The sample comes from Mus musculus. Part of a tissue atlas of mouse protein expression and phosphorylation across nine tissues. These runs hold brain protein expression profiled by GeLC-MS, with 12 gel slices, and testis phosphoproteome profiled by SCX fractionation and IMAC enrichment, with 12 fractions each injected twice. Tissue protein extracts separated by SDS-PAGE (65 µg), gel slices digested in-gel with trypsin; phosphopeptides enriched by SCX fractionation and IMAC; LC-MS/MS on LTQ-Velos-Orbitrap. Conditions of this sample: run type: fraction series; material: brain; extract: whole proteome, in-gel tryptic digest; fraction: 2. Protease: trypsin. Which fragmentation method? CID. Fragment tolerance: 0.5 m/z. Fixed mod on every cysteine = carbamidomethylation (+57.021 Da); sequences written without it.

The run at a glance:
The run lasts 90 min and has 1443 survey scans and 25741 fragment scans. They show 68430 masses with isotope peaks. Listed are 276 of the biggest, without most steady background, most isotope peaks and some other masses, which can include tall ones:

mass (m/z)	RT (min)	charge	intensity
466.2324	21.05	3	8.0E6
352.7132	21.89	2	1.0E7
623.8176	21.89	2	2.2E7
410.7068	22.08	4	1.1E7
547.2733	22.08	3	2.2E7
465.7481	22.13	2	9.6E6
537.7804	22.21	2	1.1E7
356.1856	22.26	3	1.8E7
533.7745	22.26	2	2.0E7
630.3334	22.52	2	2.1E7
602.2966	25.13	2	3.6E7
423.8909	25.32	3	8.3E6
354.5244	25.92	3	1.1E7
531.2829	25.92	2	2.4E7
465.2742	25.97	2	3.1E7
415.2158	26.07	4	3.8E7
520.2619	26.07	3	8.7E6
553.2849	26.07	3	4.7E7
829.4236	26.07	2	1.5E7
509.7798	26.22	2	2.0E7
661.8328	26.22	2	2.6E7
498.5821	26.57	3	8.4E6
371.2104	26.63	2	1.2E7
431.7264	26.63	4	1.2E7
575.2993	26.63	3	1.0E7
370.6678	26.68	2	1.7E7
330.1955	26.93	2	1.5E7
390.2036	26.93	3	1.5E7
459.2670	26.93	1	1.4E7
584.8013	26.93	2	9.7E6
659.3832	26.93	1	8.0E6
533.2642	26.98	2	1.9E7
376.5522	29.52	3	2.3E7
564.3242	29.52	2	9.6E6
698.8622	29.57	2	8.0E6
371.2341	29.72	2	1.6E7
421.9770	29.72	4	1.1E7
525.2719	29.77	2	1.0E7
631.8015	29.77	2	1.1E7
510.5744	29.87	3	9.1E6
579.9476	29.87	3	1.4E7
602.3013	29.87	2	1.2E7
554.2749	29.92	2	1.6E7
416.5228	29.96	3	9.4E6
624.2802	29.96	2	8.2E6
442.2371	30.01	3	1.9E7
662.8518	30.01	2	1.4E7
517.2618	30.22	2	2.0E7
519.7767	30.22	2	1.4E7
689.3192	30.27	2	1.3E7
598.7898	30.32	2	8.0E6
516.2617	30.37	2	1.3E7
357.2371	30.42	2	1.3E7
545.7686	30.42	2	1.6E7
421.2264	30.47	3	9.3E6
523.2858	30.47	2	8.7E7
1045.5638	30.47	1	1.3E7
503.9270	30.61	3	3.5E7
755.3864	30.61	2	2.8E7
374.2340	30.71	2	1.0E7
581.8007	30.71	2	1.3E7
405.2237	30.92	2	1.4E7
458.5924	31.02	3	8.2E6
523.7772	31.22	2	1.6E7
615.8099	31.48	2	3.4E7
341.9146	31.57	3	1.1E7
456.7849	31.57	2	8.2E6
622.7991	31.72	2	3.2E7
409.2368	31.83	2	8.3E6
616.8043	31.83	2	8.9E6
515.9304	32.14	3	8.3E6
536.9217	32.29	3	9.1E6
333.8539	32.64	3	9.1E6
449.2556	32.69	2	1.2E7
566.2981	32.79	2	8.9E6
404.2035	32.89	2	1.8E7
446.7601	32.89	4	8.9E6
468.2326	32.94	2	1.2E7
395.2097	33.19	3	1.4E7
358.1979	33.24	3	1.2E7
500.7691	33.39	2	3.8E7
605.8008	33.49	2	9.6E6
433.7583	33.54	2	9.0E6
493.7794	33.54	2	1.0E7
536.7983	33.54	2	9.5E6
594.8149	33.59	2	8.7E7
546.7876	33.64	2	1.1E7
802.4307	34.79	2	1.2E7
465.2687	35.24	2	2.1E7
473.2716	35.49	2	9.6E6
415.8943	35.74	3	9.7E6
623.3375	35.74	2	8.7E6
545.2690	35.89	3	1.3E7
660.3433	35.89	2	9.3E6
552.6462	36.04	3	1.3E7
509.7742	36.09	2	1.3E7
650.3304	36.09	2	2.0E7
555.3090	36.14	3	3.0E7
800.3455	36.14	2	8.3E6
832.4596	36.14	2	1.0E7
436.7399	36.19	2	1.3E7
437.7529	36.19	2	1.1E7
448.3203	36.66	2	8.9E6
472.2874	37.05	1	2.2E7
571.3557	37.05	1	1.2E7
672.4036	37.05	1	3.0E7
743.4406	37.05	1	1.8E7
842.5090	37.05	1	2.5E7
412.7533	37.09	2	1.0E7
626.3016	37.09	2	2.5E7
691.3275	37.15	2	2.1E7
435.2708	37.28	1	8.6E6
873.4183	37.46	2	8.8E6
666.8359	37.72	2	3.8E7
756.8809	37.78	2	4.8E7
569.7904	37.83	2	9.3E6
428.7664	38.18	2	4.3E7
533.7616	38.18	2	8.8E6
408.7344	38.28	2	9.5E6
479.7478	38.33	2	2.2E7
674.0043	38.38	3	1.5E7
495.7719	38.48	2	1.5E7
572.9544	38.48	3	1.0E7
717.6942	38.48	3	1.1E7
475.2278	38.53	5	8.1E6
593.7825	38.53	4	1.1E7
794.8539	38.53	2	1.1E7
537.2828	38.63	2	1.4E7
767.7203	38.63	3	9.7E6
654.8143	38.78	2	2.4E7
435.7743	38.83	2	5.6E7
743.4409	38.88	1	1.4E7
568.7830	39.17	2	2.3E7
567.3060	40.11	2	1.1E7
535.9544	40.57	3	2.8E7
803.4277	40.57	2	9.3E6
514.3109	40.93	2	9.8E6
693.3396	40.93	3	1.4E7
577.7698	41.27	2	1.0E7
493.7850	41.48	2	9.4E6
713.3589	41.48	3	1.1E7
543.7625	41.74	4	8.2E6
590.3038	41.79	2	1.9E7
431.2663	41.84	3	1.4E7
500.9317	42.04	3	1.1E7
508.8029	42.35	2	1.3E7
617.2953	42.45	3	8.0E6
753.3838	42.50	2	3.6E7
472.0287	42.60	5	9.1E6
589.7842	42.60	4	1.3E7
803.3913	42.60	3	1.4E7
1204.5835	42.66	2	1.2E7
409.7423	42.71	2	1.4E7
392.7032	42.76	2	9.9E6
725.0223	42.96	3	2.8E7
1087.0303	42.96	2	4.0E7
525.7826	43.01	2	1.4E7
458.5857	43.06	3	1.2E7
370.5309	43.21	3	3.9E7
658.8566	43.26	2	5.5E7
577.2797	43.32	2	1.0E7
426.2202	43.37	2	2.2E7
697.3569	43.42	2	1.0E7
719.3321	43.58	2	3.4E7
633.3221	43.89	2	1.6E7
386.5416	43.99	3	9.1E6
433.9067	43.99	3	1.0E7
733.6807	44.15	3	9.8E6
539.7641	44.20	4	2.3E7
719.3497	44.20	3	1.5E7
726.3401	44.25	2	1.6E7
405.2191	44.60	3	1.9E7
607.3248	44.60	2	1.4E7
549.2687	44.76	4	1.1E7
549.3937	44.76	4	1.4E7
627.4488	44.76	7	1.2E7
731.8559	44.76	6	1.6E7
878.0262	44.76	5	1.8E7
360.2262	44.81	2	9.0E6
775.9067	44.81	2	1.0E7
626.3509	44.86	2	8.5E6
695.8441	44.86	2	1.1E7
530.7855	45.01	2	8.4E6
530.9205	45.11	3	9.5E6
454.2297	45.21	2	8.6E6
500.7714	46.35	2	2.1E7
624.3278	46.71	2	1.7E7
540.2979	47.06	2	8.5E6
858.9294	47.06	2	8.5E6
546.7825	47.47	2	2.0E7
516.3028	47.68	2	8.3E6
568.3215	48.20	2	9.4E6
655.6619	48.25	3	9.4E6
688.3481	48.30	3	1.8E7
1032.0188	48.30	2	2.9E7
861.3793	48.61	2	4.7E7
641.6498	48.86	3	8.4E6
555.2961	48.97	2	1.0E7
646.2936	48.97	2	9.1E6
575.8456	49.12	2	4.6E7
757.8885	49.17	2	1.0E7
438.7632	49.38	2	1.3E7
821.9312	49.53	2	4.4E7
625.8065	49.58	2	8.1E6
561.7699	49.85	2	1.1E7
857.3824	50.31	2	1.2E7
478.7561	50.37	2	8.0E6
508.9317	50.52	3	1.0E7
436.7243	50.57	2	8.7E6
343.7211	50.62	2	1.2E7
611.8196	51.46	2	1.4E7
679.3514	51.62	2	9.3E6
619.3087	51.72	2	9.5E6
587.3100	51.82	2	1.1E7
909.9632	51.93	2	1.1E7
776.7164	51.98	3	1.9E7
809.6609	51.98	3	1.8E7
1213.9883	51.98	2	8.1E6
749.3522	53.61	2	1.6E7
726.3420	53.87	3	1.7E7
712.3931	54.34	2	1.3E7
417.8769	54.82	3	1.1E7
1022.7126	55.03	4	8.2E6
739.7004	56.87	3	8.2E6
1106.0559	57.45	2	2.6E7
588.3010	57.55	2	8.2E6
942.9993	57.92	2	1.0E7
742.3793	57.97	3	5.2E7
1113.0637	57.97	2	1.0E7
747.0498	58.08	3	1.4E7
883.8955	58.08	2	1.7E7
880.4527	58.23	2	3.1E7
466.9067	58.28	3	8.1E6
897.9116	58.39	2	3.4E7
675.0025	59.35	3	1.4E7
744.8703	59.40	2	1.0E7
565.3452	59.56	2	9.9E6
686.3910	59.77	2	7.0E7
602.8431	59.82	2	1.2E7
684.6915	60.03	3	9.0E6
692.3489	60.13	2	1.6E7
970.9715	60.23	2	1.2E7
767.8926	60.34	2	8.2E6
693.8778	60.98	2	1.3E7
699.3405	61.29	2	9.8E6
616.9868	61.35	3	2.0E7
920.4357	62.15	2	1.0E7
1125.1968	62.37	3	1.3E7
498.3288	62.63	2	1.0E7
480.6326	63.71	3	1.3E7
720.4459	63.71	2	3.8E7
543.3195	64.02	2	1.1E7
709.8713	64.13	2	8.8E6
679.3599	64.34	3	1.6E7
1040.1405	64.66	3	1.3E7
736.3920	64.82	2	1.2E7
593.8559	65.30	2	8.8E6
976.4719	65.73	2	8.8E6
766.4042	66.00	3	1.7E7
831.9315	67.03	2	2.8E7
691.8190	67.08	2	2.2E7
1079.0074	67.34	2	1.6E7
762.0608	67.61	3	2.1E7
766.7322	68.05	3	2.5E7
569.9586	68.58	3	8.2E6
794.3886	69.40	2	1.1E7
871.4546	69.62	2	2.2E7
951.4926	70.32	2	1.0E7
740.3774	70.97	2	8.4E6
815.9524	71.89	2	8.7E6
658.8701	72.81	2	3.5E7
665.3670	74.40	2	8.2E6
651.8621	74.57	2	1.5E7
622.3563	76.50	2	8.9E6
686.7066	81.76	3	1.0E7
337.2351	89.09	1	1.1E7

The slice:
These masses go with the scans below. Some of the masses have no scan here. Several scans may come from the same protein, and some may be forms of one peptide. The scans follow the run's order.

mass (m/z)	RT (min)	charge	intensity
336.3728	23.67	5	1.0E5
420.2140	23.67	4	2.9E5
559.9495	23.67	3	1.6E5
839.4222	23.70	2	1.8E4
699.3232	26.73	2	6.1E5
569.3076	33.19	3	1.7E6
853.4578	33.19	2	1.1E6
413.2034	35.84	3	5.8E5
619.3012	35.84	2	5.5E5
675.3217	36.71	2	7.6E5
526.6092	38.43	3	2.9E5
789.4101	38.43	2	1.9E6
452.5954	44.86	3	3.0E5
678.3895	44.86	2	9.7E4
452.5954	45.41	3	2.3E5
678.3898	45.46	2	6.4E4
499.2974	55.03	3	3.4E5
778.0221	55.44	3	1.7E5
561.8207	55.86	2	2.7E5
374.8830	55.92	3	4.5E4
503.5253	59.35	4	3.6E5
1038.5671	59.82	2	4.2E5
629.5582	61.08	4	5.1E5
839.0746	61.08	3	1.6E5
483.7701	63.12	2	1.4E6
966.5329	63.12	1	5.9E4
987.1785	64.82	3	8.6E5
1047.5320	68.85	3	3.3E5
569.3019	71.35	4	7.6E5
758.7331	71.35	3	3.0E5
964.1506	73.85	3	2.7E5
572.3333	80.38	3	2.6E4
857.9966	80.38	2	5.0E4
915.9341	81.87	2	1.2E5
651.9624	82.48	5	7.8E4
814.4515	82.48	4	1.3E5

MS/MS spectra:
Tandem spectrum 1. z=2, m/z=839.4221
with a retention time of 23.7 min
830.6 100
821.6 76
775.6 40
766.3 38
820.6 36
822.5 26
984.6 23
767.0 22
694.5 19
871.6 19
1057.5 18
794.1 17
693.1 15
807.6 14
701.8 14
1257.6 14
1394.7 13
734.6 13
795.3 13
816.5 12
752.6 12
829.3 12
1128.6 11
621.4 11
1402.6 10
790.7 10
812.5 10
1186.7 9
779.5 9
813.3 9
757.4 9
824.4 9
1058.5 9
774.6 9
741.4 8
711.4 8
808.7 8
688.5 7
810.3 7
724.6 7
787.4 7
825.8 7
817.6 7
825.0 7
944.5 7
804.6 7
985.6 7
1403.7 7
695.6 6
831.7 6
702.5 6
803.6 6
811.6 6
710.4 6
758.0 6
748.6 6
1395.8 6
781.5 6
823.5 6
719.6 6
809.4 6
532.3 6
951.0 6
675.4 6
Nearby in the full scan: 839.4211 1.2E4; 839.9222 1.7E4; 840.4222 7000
Call: FKSESDIHLAEHHK (99%)
Marked peaks: 621.4 y5; 734.6 y6; 871.6 y7; 984.6 y8; 1186.7 y10; 1402.6 y12; 701.8 y12++; 694.5 b6; 807.6 b7; 944.5 b8; 1057.5 b9; 1128.6 b10; 1257.6 b11; 1394.7 b12; 532.3 y4-H2O; 766.3 y13++ or b13++; 830.6 p-H2O++; 695.6 b6 iso1; 808.7 b7 iso1; 985.6 y8 iso1; 1058.5 b9 iso1; 1395.8 b12 iso1; 1403.7 y12 iso1

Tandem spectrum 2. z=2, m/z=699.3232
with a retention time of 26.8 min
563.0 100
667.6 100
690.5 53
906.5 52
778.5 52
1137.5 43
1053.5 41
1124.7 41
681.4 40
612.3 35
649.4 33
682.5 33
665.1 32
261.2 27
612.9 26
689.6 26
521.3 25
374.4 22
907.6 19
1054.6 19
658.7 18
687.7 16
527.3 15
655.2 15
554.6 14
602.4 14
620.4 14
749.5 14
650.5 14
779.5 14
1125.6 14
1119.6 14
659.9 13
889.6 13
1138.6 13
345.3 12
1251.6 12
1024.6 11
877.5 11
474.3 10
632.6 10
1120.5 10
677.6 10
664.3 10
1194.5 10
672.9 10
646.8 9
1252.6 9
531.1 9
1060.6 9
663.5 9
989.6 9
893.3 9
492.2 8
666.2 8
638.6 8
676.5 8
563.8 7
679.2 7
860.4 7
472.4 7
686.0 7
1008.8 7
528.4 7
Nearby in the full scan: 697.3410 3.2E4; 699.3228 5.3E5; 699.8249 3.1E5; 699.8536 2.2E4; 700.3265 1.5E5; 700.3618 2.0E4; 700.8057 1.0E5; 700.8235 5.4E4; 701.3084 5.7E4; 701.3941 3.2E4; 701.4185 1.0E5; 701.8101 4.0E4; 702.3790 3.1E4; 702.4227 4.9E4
Call: SSVAM[+15.9949]QEQM[+15.9949]LGGK (99%)
Marked peaks: 261.2 y3; 521.3 y5; 649.4 y6; 778.5 y7; 906.5 y8; 1053.5 y9; 527.3 y9++; 1124.7 y10; 563.0 y10++; 612.3 y11++; 345.3 b4; 492.2 b5; 620.4 b6; 749.5 b7; 877.5 b8; 1137.5 b10; 1194.5 b11; 1251.6 b12; 474.3 b5-H2O; 602.4 b6-H2O; 860.4 b8-NH3; 1119.6 b10-H2O; 690.5 p-H2O++; 650.5 y6 iso1; 779.5 y7 iso1; 907.6 y8 iso1; 1054.6 y9 iso1; 1125.6 y10 iso1; 1138.6 b10 iso1; 1252.6 b12 iso1

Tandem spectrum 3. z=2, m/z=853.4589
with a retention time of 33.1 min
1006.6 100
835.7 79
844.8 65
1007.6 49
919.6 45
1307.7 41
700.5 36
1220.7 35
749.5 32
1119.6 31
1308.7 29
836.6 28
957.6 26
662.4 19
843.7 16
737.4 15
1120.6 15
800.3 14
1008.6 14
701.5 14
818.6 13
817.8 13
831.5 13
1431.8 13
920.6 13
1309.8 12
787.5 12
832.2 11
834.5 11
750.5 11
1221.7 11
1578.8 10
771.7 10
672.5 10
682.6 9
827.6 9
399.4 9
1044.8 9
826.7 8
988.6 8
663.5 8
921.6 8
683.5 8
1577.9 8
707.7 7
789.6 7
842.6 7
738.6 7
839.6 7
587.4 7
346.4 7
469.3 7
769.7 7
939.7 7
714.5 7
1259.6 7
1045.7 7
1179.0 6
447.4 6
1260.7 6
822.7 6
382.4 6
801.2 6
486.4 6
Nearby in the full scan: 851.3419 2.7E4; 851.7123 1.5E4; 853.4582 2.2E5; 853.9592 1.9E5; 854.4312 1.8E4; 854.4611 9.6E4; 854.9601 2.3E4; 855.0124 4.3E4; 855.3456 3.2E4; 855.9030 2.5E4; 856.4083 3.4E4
Call: KGNVSTISGLSSQTAGAK (99%)
Marked peaks: 346.4 y4; 447.4 y5; 662.4 y7; 749.5 y8; 919.6 y10; 1006.6 y11; 1119.6 y12; 1220.7 y13; 1307.7 y14; 1577.9 y17; 789.6 y17++; 399.4 b4; 486.4 b5; 587.4 b6; 700.5 b7; 787.5 b8; 957.6 b10; 1259.6 b13; 1431.8 b15; 988.6 y11-H2O; 382.4 b4-NH3; 469.3 b5-NH3; 682.6 b7-H2O; 827.6 b9-NH3; 939.7 b10-H2O; 844.8 p-H2O++; 663.5 y7 iso1; 701.5 b7 iso1; 750.5 y8 iso1; 920.6 y10 iso1; 1007.6 y11 iso1; 1120.6 y12 iso1; 1221.7 y13 iso1; 1260.7 b13 iso1; 1308.7 y14 iso1

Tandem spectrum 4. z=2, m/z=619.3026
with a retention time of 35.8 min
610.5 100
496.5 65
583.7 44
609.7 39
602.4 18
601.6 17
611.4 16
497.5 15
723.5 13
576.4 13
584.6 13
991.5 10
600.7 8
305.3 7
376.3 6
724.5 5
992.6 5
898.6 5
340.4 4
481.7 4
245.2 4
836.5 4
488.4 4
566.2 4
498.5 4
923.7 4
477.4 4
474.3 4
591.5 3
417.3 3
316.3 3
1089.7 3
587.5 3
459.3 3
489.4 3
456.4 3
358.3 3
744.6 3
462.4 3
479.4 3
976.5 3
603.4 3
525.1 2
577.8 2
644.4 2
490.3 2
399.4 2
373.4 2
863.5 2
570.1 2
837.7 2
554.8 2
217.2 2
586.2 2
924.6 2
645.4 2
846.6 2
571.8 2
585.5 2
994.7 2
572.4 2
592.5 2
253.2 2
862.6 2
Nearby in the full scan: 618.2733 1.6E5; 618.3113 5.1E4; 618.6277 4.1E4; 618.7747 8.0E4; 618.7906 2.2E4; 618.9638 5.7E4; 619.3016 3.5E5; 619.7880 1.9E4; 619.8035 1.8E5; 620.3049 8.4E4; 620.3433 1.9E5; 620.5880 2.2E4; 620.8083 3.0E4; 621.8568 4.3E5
Call: ENASIFVHSPH (99%)
Marked peaks: 253.2 y2; 340.4 y3; 477.4 y4; 576.4 y5; 723.5 y6; 836.5 y7; 462.4 y8++; 898.6 b8; 459.3 y4-H2O; 644.4 b6-H2O; 610.5 p-H2O++; 724.5 y6 iso1; 837.7 y7 iso1

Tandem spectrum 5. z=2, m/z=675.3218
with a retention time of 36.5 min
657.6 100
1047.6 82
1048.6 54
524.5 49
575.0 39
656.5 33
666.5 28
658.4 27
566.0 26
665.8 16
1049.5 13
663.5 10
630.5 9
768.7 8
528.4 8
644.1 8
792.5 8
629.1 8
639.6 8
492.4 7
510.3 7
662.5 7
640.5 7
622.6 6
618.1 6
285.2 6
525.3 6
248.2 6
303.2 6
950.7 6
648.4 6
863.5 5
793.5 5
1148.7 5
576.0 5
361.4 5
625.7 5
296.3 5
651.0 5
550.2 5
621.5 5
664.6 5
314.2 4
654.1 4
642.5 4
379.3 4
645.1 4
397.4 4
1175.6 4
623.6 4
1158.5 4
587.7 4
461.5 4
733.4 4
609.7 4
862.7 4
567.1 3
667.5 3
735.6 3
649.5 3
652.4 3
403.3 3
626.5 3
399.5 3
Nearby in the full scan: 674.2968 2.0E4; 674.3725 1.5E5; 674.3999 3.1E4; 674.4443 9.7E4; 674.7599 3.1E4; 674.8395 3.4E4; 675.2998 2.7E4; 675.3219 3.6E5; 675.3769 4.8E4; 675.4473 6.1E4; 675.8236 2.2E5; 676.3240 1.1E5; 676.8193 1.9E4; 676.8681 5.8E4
Call: NSTPSAELM[+15.9949]EVR (99%)
Marked peaks: 403.3 y3; 550.2 y4; 663.5 y5; 792.5 y6; 863.5 y7; 950.7 y8; 1047.6 y9; 524.5 y9++; 1148.7 y10; 575.0 y10++; 303.2 b3; 1175.6 b11; 566.0 y10-H2O++; 285.2 b3-H2O; 1158.5 b11-NH3; 666.5 p-H2O++; 664.6 y5 iso1; 793.5 y6 iso1; 1048.6 y9 iso1

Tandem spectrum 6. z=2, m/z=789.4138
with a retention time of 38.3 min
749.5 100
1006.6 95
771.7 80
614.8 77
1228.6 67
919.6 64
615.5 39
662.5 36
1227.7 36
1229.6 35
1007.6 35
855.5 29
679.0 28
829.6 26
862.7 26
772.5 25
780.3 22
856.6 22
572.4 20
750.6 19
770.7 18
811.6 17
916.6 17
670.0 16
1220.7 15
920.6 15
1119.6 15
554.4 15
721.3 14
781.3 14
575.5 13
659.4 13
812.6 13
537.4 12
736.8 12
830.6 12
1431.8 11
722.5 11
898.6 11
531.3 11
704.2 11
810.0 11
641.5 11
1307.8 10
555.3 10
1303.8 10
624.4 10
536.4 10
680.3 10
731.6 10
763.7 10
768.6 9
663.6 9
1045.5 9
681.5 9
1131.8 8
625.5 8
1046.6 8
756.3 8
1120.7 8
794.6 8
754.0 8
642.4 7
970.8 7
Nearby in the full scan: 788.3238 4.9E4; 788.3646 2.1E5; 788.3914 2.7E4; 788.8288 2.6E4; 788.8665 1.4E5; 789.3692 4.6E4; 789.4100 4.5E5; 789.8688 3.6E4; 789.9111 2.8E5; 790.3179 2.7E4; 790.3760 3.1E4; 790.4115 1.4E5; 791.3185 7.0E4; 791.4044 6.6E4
Against scan 3, this peptide measures about 128.09 Da lighter. Recurring here: that scan's y7, y8, y10, y11, y12, y13 and y14. Shifted by that mass: scan 3's b7 to 572.4 (b6 here), b8 to 659.4 (b7 here), b10 to 829.6 (b9 here), b13 to 1131.8 (b12 here), b15 to 1303.8 (b14 here).
Call: GNVSTISGLSSQTAGAK (99%)
Marked peaks: 575.5 y6; 662.5 y7; 749.5 y8; 862.7 y9; 919.6 y10; 1006.6 y11; 1119.6 y12; 1220.7 y13; 1307.8 y14; 704.2 y15++; 572.4 b6; 659.4 b7; 829.6 b9; 916.6 b10; 1131.8 b12; 1303.8 b14; 1431.8 b16; 554.4 b6-H2O; 641.5 b7-H2O; 811.6 b9-H2O; 898.6 b10-H2O; 663.6 y7 iso1; 750.6 y8 iso1; 830.6 b9 iso1; 920.6 y10 iso1; 1007.6 y11 iso1; 1120.7 y12 iso1

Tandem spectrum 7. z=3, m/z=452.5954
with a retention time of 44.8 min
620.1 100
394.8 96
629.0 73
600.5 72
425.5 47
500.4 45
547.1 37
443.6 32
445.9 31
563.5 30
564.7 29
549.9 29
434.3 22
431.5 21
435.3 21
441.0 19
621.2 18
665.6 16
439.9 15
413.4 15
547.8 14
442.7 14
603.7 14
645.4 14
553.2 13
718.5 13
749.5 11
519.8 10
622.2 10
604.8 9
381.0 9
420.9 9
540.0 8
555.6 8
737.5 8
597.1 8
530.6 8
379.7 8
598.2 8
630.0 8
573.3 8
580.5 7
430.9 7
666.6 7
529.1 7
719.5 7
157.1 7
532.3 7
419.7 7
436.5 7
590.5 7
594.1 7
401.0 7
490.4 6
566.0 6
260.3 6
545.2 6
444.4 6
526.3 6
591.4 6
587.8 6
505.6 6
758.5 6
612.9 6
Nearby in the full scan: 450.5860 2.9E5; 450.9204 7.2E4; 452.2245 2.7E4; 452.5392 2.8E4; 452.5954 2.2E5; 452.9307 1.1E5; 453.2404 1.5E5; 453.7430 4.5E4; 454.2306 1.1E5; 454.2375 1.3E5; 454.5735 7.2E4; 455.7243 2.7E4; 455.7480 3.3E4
Call: VGTVLQLM[+15.9949]HTLK (99%)
Marked peaks: 260.3 y2; 645.4 y5; 758.5 y6; 379.7 y6++; 443.6 y7++; 500.4 y8++; 549.9 y9++; 600.5 y10++; 629.0 y11++; 157.1 b2; 420.9 b8-H2O++; 540.0 b10-H2O++

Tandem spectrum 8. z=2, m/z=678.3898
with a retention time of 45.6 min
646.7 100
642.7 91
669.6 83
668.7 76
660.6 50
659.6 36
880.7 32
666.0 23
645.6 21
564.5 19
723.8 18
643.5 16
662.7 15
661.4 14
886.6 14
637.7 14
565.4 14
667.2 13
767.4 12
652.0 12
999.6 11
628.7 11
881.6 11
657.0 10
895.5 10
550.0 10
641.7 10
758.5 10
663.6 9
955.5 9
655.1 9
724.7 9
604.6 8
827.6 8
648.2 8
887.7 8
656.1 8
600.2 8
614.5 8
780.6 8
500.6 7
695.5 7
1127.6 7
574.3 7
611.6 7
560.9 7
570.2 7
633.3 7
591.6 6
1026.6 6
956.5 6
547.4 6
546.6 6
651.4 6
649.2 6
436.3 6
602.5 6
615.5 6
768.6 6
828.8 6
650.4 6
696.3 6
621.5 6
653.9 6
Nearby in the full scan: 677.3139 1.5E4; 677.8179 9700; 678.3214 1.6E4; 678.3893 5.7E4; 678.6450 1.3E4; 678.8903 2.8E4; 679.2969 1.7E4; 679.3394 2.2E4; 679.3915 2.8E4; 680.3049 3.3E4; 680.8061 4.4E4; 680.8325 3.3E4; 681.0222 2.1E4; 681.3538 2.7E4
The same neutral mass as scan 7, in a different charge state. Recurring here: scan 7's y5, y6, y8++ and y9++.
Call: VGTVLQLM[+15.9949]HTLK (90%)
Marked peaks: 645.6 y5; 758.5 y6; 886.6 y7; 999.6 y8; 500.6 y8++; 550.0 y9++; 669.6 p-H2O++; 887.7 y7 iso1

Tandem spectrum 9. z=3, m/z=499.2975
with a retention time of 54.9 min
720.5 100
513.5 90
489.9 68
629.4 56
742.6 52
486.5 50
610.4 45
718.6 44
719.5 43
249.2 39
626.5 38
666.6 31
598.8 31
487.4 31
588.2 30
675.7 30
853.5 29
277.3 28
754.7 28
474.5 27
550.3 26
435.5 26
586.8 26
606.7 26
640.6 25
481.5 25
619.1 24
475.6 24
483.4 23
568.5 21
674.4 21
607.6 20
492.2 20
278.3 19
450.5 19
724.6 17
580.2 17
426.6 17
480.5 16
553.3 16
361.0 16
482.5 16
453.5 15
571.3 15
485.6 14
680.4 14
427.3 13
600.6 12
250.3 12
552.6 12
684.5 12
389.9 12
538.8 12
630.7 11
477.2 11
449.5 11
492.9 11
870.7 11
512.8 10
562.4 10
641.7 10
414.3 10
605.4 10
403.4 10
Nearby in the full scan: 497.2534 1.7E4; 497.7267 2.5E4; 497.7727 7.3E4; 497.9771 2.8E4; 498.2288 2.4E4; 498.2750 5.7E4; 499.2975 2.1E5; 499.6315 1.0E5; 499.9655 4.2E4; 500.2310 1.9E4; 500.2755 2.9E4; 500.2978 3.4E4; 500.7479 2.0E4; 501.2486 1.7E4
Call: RVGTVLQLMHTLK (99%)
Marked peaks: 629.4 y5; 742.6 y6; 870.7 y7; 414.3 b4; 513.5 b5; 626.5 b6; 754.7 b7; 568.5 b10++; 619.1 b11++; 675.7 b12++; 480.5 y4-H2O

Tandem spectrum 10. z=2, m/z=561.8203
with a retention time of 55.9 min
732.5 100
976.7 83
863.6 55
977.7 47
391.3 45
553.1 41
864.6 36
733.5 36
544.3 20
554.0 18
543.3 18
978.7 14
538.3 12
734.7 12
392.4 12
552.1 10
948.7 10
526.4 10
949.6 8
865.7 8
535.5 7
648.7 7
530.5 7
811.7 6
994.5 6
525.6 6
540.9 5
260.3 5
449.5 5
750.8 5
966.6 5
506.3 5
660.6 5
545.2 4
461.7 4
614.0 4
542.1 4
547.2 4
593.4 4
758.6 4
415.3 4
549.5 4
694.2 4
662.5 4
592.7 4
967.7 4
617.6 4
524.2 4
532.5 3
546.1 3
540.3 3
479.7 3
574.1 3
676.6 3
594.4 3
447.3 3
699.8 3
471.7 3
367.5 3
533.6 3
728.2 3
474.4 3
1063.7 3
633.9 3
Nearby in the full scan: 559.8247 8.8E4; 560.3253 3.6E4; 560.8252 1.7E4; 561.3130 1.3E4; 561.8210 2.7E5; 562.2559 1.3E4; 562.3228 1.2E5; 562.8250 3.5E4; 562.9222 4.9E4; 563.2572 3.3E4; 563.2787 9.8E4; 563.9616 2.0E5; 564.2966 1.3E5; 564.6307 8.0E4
Call: RLFLSDMIK (95%)
Marked peaks: 260.3 y2; 391.3 y3; 506.3 y4; 593.4 y5; 966.6 y8; 530.5 b4; 617.6 b5; 732.5 b6; 863.6 b7; 976.7 b8; 948.7 a8 or y8-H2O; 553.1 p-H2O++; 392.4 y3 iso1; 733.5 b6 iso1; 864.6 b7 iso1; 967.7 y8 iso1; 977.7 b8 iso1

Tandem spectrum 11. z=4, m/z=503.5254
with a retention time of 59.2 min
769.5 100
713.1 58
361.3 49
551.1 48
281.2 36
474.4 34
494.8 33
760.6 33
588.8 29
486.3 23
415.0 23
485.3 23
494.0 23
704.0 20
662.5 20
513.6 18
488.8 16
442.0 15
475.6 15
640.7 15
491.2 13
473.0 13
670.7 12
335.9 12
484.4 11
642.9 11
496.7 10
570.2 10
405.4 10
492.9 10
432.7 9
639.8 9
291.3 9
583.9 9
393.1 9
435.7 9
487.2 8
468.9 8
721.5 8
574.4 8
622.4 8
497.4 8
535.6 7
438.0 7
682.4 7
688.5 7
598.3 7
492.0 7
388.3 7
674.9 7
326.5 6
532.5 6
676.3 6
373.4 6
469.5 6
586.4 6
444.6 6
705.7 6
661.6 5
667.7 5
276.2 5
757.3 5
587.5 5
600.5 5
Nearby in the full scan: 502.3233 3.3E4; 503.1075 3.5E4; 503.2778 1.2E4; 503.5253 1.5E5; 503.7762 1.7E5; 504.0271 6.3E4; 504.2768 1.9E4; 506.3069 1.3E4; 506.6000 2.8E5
Call: KVEIMHTHSLFTLLGER (99%)
Marked peaks: 361.3 y3; 474.4 y4; 688.5 y6; 488.8 b8++; 532.5 b9++; 588.8 b10++; 662.5 b11++; 713.1 b12++; 769.5 b13++; 551.1 b14+++; 760.6 b13-H2O++

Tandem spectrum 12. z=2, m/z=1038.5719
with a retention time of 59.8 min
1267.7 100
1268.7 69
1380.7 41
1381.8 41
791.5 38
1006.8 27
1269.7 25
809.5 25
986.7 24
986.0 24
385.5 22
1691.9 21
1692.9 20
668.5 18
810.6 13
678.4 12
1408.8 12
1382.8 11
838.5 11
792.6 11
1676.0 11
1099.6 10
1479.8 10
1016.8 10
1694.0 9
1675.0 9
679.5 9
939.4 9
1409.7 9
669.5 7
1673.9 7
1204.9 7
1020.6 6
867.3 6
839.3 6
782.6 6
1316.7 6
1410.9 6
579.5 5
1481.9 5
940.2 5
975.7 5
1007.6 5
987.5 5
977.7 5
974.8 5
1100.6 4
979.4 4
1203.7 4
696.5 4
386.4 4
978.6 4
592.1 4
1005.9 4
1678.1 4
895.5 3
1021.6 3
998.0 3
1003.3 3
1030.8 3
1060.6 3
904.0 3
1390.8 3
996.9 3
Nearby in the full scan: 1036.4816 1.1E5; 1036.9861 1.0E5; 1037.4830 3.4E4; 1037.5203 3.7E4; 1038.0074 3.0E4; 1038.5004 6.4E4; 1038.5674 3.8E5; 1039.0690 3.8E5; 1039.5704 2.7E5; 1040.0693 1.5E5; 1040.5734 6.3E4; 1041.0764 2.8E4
Call: GAAGSGPVVLPAGM[+15.9949]INPSVPIR (99%)
Marked peaks: 385.5 y3; 668.5 y6; 782.6 y7; 895.5 y8; 1099.6 y10; 1267.7 y12; 1380.7 y13; 1479.8 y14; 1676.0 y16; 838.5 y16++; 939.4 y19++; 974.8 y20++; 696.5 b9; 809.5 b10; 977.7 b12; 1408.8 b16; 1691.9 b19; 579.5 b8-H2O; 678.4 b9-H2O; 791.5 b10-H2O; 1390.8 b16-H2O; 1673.9 b19-H2O; 1675.0 b19-NH3; 386.4 y3 iso1; 669.5 y6 iso1; 792.6 b10-H2O iso1; 810.6 b10 iso1; 1100.6 y10 iso1; 1268.7 y12 iso1; 1381.8 y13 iso1; 1409.7 b16 iso1; 1692.9 b19 iso1

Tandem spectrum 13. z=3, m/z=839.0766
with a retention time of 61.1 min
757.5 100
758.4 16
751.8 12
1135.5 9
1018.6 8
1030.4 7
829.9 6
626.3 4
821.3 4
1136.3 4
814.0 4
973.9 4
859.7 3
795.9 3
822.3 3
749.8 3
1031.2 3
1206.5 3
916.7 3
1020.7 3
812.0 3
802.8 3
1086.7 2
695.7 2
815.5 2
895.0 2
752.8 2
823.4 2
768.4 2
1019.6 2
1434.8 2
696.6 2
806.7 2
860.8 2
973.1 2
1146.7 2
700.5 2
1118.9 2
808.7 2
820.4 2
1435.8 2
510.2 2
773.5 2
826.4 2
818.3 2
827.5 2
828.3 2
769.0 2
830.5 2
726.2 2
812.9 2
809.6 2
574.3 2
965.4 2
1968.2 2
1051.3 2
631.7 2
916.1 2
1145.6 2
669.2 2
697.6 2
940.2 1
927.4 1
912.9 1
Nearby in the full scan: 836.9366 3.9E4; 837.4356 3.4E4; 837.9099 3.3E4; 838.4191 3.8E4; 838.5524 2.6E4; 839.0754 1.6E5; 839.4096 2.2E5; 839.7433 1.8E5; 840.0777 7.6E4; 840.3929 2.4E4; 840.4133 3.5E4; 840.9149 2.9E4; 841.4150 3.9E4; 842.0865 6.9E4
Call: MDPLNNINVDKDKPYLYCFR (99%)
Marked peaks: 1018.6 y7; 1146.7 y8; 859.7 y13++; 973.1 y15++; 1086.7 y17++; 1135.5 y18++; 757.5 y18+++; 1019.6 y7 iso1

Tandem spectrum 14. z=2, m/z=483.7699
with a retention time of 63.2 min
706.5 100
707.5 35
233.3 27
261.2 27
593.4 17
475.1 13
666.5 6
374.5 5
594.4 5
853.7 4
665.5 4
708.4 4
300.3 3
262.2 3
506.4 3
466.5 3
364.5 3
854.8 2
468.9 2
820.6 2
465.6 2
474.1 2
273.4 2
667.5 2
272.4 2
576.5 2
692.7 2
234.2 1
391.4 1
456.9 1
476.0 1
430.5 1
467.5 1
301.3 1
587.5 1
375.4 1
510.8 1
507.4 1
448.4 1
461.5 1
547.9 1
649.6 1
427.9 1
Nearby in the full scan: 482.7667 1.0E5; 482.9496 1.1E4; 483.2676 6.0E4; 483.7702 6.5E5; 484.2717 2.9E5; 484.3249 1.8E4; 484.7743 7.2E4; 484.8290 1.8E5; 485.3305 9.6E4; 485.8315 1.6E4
Compared with scan 10, the neutral mass is about 156.10 Da lighter. The peaks in common include scan 10's y4 and y5. Shifted by that mass: that scan's b8 to 820.6 (b7 here).
Call: LFLSDMIK (99%)
Marked peaks: 506.4 y4; 593.4 y5; 706.5 y6; 261.2 b2; 820.6 b7; 233.3 a2; 475.1 p-H2O++; 507.4 y4 iso1; 594.4 y5 iso1

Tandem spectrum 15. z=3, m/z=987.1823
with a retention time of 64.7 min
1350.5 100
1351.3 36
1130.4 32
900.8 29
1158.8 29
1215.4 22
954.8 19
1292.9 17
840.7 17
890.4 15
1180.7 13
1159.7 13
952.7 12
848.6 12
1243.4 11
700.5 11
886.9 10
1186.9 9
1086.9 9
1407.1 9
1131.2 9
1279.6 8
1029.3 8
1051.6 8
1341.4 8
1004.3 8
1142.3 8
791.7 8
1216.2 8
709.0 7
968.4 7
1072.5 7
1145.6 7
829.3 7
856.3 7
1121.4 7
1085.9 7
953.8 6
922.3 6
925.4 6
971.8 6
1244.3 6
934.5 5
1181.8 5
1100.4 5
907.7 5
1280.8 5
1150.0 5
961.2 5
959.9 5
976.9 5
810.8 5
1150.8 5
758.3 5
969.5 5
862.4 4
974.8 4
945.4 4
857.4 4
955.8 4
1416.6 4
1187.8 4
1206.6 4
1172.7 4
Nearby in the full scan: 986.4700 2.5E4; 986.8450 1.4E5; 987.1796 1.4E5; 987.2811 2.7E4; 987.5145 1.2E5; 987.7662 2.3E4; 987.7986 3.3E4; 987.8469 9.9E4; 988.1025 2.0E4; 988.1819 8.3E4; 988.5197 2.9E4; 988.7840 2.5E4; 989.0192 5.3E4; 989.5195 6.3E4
Call: VSDDILGSSDRPGSGVHVEVHDLLVDIK isolated at M+1 (99%)
Marked peaks: 700.5 y6; 952.7 y8; 1051.6 y9; 1180.7 y10; 1279.6 y11; 907.7 y17++; 1086.9 y20++; 1158.8 y22++; 1215.4 y23++; 1145.6 b11; 840.7 b17++; 890.4 b18++; 954.8 b19++; 1186.9 b23++; 1243.4 b24++; 1292.9 b25++; 1350.5 b26++; 900.8 b26+++; 1407.1 b27++; 1130.4 y21++ or b22++; 953.8 y8 iso1; 1181.8 y10 iso1; 1280.8 y11 iso1

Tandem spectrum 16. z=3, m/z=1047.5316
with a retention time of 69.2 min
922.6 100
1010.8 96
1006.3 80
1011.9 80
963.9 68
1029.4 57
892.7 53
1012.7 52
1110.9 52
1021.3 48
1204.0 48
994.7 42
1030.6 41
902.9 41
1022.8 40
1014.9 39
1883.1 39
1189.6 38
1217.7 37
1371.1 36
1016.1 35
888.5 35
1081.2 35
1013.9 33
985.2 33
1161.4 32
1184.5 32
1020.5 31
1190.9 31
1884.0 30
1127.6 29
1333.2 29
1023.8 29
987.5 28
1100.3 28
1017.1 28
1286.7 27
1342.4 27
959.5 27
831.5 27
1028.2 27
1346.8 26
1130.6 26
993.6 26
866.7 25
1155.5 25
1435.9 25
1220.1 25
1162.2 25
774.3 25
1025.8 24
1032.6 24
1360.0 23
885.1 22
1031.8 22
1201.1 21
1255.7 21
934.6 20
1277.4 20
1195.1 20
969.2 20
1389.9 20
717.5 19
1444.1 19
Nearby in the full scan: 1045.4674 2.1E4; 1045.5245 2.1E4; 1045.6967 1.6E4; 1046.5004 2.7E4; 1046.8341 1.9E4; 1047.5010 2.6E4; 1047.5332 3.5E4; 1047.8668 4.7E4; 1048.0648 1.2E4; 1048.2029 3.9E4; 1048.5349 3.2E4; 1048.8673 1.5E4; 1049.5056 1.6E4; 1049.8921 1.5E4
Call: [+42.0106]-ASDKPGPGLEPQPVALLAVGAGGGAGGGGAMGEPR (90%)
Marked peaks: 717.5 y7; 774.3 y8; 831.5 y9; 888.5 y10; 959.5 y11; 1130.6 y14; 1195.1 y27++; 994.7 b10; 892.7 b18++; 1883.1 b19; 1006.3 b21++; 1155.5 b26++; 1184.5 b27++; 1342.4 b31++; 1371.1 b32++; 1333.2 b31-H2O++; 1025.8 y24++ or b22-H2O++; 1884.0 b19 iso1

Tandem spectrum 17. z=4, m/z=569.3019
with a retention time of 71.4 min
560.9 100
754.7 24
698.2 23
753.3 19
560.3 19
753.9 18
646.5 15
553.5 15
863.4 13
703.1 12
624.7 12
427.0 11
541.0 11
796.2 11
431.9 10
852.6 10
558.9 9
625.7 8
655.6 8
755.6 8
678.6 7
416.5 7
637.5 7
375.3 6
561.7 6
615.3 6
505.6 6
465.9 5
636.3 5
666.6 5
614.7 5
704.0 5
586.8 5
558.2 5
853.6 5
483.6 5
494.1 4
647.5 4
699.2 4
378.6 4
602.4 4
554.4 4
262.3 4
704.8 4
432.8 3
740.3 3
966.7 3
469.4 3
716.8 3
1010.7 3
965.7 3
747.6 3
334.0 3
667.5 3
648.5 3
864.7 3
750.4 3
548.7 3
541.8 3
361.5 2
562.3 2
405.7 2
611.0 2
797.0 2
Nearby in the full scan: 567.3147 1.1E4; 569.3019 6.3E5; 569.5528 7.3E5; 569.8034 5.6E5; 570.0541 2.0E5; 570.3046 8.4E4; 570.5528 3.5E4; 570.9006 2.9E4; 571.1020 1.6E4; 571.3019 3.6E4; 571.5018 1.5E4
Call: QLCDHILFNPAIWIHTPAK (99%)
Marked peaks: 416.5 y4; 553.5 y5; 666.6 y6; 852.6 y7; 427.0 y7++; 965.7 y8; 624.7 y11++; 698.2 y12++; 754.7 y13++; 655.6 b11++; 646.5 b11-H2O++; 703.1 b12-H2O++; 796.2 b13-H2O++; 554.4 y5 iso1; 667.5 y6 iso1; 853.6 y7 iso1

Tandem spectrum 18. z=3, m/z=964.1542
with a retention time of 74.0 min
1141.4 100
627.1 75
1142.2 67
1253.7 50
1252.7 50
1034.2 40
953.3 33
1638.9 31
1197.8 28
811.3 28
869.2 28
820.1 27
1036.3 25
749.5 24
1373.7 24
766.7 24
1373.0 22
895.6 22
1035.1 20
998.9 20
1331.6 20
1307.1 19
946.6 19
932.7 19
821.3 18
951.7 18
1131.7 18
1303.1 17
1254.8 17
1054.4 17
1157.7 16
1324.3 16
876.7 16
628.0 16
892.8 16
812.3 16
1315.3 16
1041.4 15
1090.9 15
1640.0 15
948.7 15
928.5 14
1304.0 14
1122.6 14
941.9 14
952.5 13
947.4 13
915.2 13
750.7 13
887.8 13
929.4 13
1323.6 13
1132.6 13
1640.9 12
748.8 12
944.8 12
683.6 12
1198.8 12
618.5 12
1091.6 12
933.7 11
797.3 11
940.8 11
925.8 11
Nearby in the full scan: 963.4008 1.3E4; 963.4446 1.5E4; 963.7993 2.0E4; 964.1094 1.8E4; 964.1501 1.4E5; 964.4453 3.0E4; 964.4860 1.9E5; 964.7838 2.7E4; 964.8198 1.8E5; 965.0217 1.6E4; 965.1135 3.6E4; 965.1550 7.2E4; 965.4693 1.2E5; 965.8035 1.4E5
Call: DNGPLITLADEKEELPNSSTPFLFDK (99%)
Marked peaks: 766.7 y6; 1041.4 y9; 1252.7 y11; 627.1 y11++; 876.7 y15++; 998.9 y17++; 1034.2 y18++; 1090.9 y19++; 1141.4 y20++; 1197.8 y21++; 1303.1 y23++; 1331.6 y24++; 895.6 b9; 1638.9 b15; 820.1 b15++; 925.8 b17++; 1315.3 b24++; 1373.0 b25++; 749.5 y6-NH3; 1122.6 b11-NH3; 750.7 y6-NH3 iso1; 1640.0 b15 iso1

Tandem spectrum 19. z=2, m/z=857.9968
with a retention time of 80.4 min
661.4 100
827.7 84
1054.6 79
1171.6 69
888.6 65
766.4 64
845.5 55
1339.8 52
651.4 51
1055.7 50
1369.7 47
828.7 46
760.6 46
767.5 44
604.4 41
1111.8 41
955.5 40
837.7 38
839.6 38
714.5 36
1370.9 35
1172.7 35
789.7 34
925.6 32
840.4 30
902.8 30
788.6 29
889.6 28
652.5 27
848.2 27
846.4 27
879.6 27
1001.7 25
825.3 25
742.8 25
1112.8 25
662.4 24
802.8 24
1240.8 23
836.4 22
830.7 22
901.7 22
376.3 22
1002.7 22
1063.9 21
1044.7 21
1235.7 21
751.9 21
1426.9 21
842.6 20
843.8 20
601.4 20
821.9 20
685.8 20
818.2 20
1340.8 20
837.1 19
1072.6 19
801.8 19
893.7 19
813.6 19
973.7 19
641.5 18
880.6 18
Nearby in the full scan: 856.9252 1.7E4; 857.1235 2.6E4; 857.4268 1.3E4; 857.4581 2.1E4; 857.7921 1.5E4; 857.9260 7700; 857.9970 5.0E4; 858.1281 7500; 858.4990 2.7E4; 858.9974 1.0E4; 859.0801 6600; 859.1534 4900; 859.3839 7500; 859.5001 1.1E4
Call: FAVLIGLIQVGEVSNR (99%)
Marked peaks: 376.3 y3; 604.4 y5; 661.4 y6; 760.6 y7; 888.6 y8; 1001.7 y9; 1171.6 y11; 601.4 b6; 714.5 b7; 827.7 b8; 955.5 b9; 1054.6 b10; 1111.8 b11; 1240.8 b12; 1339.8 b13; 1426.9 b14; 662.4 y6 iso1; 828.7 b8 iso1; 889.6 y8 iso1; 1055.7 b10 iso1; 1112.8 b11 iso1; 1172.7 y11 iso1; 1340.8 b13 iso1

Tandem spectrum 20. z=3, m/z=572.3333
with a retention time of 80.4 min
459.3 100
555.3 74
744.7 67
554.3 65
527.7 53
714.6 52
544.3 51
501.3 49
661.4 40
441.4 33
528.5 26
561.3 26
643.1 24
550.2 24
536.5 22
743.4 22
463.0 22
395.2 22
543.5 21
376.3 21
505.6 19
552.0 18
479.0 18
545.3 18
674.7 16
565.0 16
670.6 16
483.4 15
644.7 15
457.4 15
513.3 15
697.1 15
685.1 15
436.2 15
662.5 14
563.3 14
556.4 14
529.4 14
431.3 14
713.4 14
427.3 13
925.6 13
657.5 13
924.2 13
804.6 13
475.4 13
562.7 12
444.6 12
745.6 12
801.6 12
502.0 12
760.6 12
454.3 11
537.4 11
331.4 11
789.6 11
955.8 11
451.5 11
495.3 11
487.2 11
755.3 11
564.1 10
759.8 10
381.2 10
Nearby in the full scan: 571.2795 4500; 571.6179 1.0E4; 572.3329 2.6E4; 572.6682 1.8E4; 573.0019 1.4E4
The same neutral mass as scan 19, in a different charge state and at about the same time. Recurring here: that scan's b7, b9, y3, y6 and y7.
Call: FAVLIGLIQVGEVSNR (99%)
Marked peaks: 376.3 y3; 475.4 y4; 661.4 y6; 760.6 y7; 501.3 y9++; 643.1 y12++; 431.3 b4; 544.3 b5; 714.6 b7; 955.8 b9; 527.7 b10++; 670.6 b13++; 545.3 b5 iso1; 662.5 y6 iso1

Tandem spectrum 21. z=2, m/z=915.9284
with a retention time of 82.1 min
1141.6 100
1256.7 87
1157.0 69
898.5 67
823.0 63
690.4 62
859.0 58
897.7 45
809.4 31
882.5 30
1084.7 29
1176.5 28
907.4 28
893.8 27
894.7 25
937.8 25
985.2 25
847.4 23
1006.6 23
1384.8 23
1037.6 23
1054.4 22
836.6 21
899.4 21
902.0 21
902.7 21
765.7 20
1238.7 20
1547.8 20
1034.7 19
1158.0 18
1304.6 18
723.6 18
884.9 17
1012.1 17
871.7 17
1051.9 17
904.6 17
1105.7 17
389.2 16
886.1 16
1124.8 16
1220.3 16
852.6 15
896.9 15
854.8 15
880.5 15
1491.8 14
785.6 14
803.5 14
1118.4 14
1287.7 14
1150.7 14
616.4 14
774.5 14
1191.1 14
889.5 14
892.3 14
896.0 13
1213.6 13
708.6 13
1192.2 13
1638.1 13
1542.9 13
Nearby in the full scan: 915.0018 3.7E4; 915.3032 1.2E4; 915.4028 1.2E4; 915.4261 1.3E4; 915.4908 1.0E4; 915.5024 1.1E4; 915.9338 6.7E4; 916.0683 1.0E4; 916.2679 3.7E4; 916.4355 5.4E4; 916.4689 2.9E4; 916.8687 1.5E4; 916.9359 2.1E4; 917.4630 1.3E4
Call: WPYQN[+0.9840]GFTLNTWFR (99%)
Marked peaks: 723.6 y5; 836.6 y6; 937.8 y7; 1084.7 y8; 1141.6 y9; 1256.7 y10; 1384.8 y11; 1547.8 y12; 774.5 y12++; 823.0 y13++; 690.4 b5; 1238.7 y10-H2O; 1491.8 b12-H2O; 907.4 p-H2O++

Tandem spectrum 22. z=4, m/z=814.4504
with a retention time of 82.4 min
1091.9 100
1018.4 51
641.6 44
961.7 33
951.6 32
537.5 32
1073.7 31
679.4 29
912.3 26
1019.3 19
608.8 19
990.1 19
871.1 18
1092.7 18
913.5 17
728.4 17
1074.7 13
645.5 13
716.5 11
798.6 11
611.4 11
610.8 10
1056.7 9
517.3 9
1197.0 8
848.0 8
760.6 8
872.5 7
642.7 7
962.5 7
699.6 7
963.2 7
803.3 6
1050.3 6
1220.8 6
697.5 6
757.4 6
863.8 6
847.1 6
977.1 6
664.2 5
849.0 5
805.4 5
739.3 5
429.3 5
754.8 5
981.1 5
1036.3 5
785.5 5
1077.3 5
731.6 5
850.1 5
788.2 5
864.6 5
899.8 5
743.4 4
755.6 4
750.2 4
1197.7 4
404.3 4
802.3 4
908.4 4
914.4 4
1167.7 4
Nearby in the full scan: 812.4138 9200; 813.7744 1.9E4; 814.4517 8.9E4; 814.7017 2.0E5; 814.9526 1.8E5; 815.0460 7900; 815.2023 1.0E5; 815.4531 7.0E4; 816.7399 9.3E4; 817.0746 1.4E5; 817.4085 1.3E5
Call: AIVTHSIHSAIHSIGGIQVLFPLFAQLDNR (90%)
Marked peaks: 404.3 y3; 517.3 y4; 645.5 y5; 716.5 y6; 1073.7 y9; 537.5 y9++; 1220.8 y10; 610.8 y10++; 912.3 b18++; 608.8 b18+++; 961.7 b19++; 641.6 b19+++; 1018.4 b20++; 679.4 b20+++; 1091.9 b21++; 728.4 b21+++; 1197.0 b23++; 798.6 b23+++; 871.1 b25+++; 1074.7 y9 iso1

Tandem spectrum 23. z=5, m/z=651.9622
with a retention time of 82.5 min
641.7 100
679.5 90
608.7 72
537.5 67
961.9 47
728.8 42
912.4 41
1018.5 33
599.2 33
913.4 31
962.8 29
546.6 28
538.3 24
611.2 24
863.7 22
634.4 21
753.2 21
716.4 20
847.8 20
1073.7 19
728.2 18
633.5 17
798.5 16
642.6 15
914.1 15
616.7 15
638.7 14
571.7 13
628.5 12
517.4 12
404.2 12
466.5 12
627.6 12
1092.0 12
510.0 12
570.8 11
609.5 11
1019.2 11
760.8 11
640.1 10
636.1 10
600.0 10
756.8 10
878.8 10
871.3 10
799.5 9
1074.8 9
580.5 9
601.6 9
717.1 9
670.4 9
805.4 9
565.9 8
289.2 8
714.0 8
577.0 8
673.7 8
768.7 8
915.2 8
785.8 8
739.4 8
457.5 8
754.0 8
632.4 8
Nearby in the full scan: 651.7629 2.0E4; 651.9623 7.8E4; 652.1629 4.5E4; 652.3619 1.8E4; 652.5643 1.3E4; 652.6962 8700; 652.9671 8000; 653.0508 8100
Call: AIVTHSIHSAIHSIGGIQVLFPLFAQLDNR isolated at M+1 (65%); AIVTHSIHSAIHSIGGIQ[+0.9840]VLFPLFAQLDNR (35%)
Marked peaks (best match): 289.2 y2; 404.2 y3; 517.4 y4; 716.4 y6; 863.7 y7; 1073.7 y9; 537.5 y9++; 611.2 y10++; 609.5 b6; 912.4 b18++; 608.7 b18+++; 961.9 b19++; 641.7 b19+++; 1018.5 b20++; 679.5 b20+++; 1092.0 b21++; 754.0 b15-H2O++; 565.9 b11++ or b17+++; 1074.8 y9 iso1

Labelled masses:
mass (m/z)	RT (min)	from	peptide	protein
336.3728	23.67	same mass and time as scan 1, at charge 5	FKSESDIHLAEHHK	Nbea
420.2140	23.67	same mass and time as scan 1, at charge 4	FKSESDIHLAEHHK	Nbea
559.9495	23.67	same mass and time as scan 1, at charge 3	FKSESDIHLAEHHK	Nbea
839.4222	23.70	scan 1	FKSESDIHLAEHHK	Nbea
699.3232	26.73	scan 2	SSVAM[+15.9949]QEQM[+15.9949]LGGK	Nbea
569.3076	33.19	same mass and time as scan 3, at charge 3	KGNVSTISGLSSQTAGAK	Nbea
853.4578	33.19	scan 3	KGNVSTISGLSSQTAGAK	Nbea
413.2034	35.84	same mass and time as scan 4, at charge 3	ENASIFVHSPH	Nbea
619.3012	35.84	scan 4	ENASIFVHSPH	Nbea
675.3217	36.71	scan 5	NSTPSAELM[+15.9949]EVR	Nbea
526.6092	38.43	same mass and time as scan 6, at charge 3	GNVSTISGLSSQTAGAK	Nbea
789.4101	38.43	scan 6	GNVSTISGLSSQTAGAK	Nbea
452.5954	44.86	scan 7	VGTVLQLM[+15.9949]HTLK	Nbea
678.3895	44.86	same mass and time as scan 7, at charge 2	VGTVLQLM[+15.9949]HTLK	Nbea
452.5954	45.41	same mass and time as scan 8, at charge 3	VGTVLQLM[+15.9949]HTLK	Nbea
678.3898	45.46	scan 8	VGTVLQLM[+15.9949]HTLK	Nbea
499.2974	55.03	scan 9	RVGTVLQLMHTLK	Nbea
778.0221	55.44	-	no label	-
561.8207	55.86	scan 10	RLFLSDMIK	Nbea
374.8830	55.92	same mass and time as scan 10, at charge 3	RLFLSDMIK	Nbea
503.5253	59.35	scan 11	KVEIMHTHSLFTLLGER	Nbea
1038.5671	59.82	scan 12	GAAGSGPVVLPAGM[+15.9949]INPSVPIR	Nbea
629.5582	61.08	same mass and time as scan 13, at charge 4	MDPLNNINVDKDKPYLYCFR	Nbea
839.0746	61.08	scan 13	MDPLNNINVDKDKPYLYCFR	Nbea
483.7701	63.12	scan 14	LFLSDMIK	Nbea
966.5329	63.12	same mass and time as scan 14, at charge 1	LFLSDMIK	Nbea
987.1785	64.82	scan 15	VSDDILGSSDRPGSGVHVEVHDLLVDIK isolated at M+1	Nbea
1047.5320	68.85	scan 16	[+42.0106]-ASDKPGPGLEPQPVALLAVGAGGGAGGGGAMGEPR	Nbea
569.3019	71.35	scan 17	QLCDHILFNPAIWIHTPAK	Nbea
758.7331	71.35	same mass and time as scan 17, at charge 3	QLCDHILFNPAIWIHTPAK	Nbea
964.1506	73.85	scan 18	DNGPLITLADEKEELPNSSTPFLFDK	Nbea
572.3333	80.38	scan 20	FAVLIGLIQVGEVSNR	Nbea
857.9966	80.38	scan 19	FAVLIGLIQVGEVSNR	Nbea
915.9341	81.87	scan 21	WPYQN[+0.9840]GFTLNTWFR	Nbea
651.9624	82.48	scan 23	AIVTHSIHSAIHSIGGIQVLFPLFAQLDNR isolated at M+1 (uncertain)	Nbea
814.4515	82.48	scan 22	AIVTHSIHSAIHSIGGIQVLFPLFAQLDNR	Nbea

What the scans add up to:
- Scans 1, 2, 3, 4, 5, 6, 7, 8, 9, 10, 11, 12, 13, 14, 15, 16, 17, 18, 19, 20, 21, 22 and 23: 20 peptides of Neurobeachin (Nbea, Q9EPN1). These scans cover residues 2-58, 64-79, 241-274, 408-421, 454-464, 473-502, 527-539, 583-601, 626-638, 771-787, 844-864, 968-985, 1023-1050 and 1115-1140 of its 2936 residues.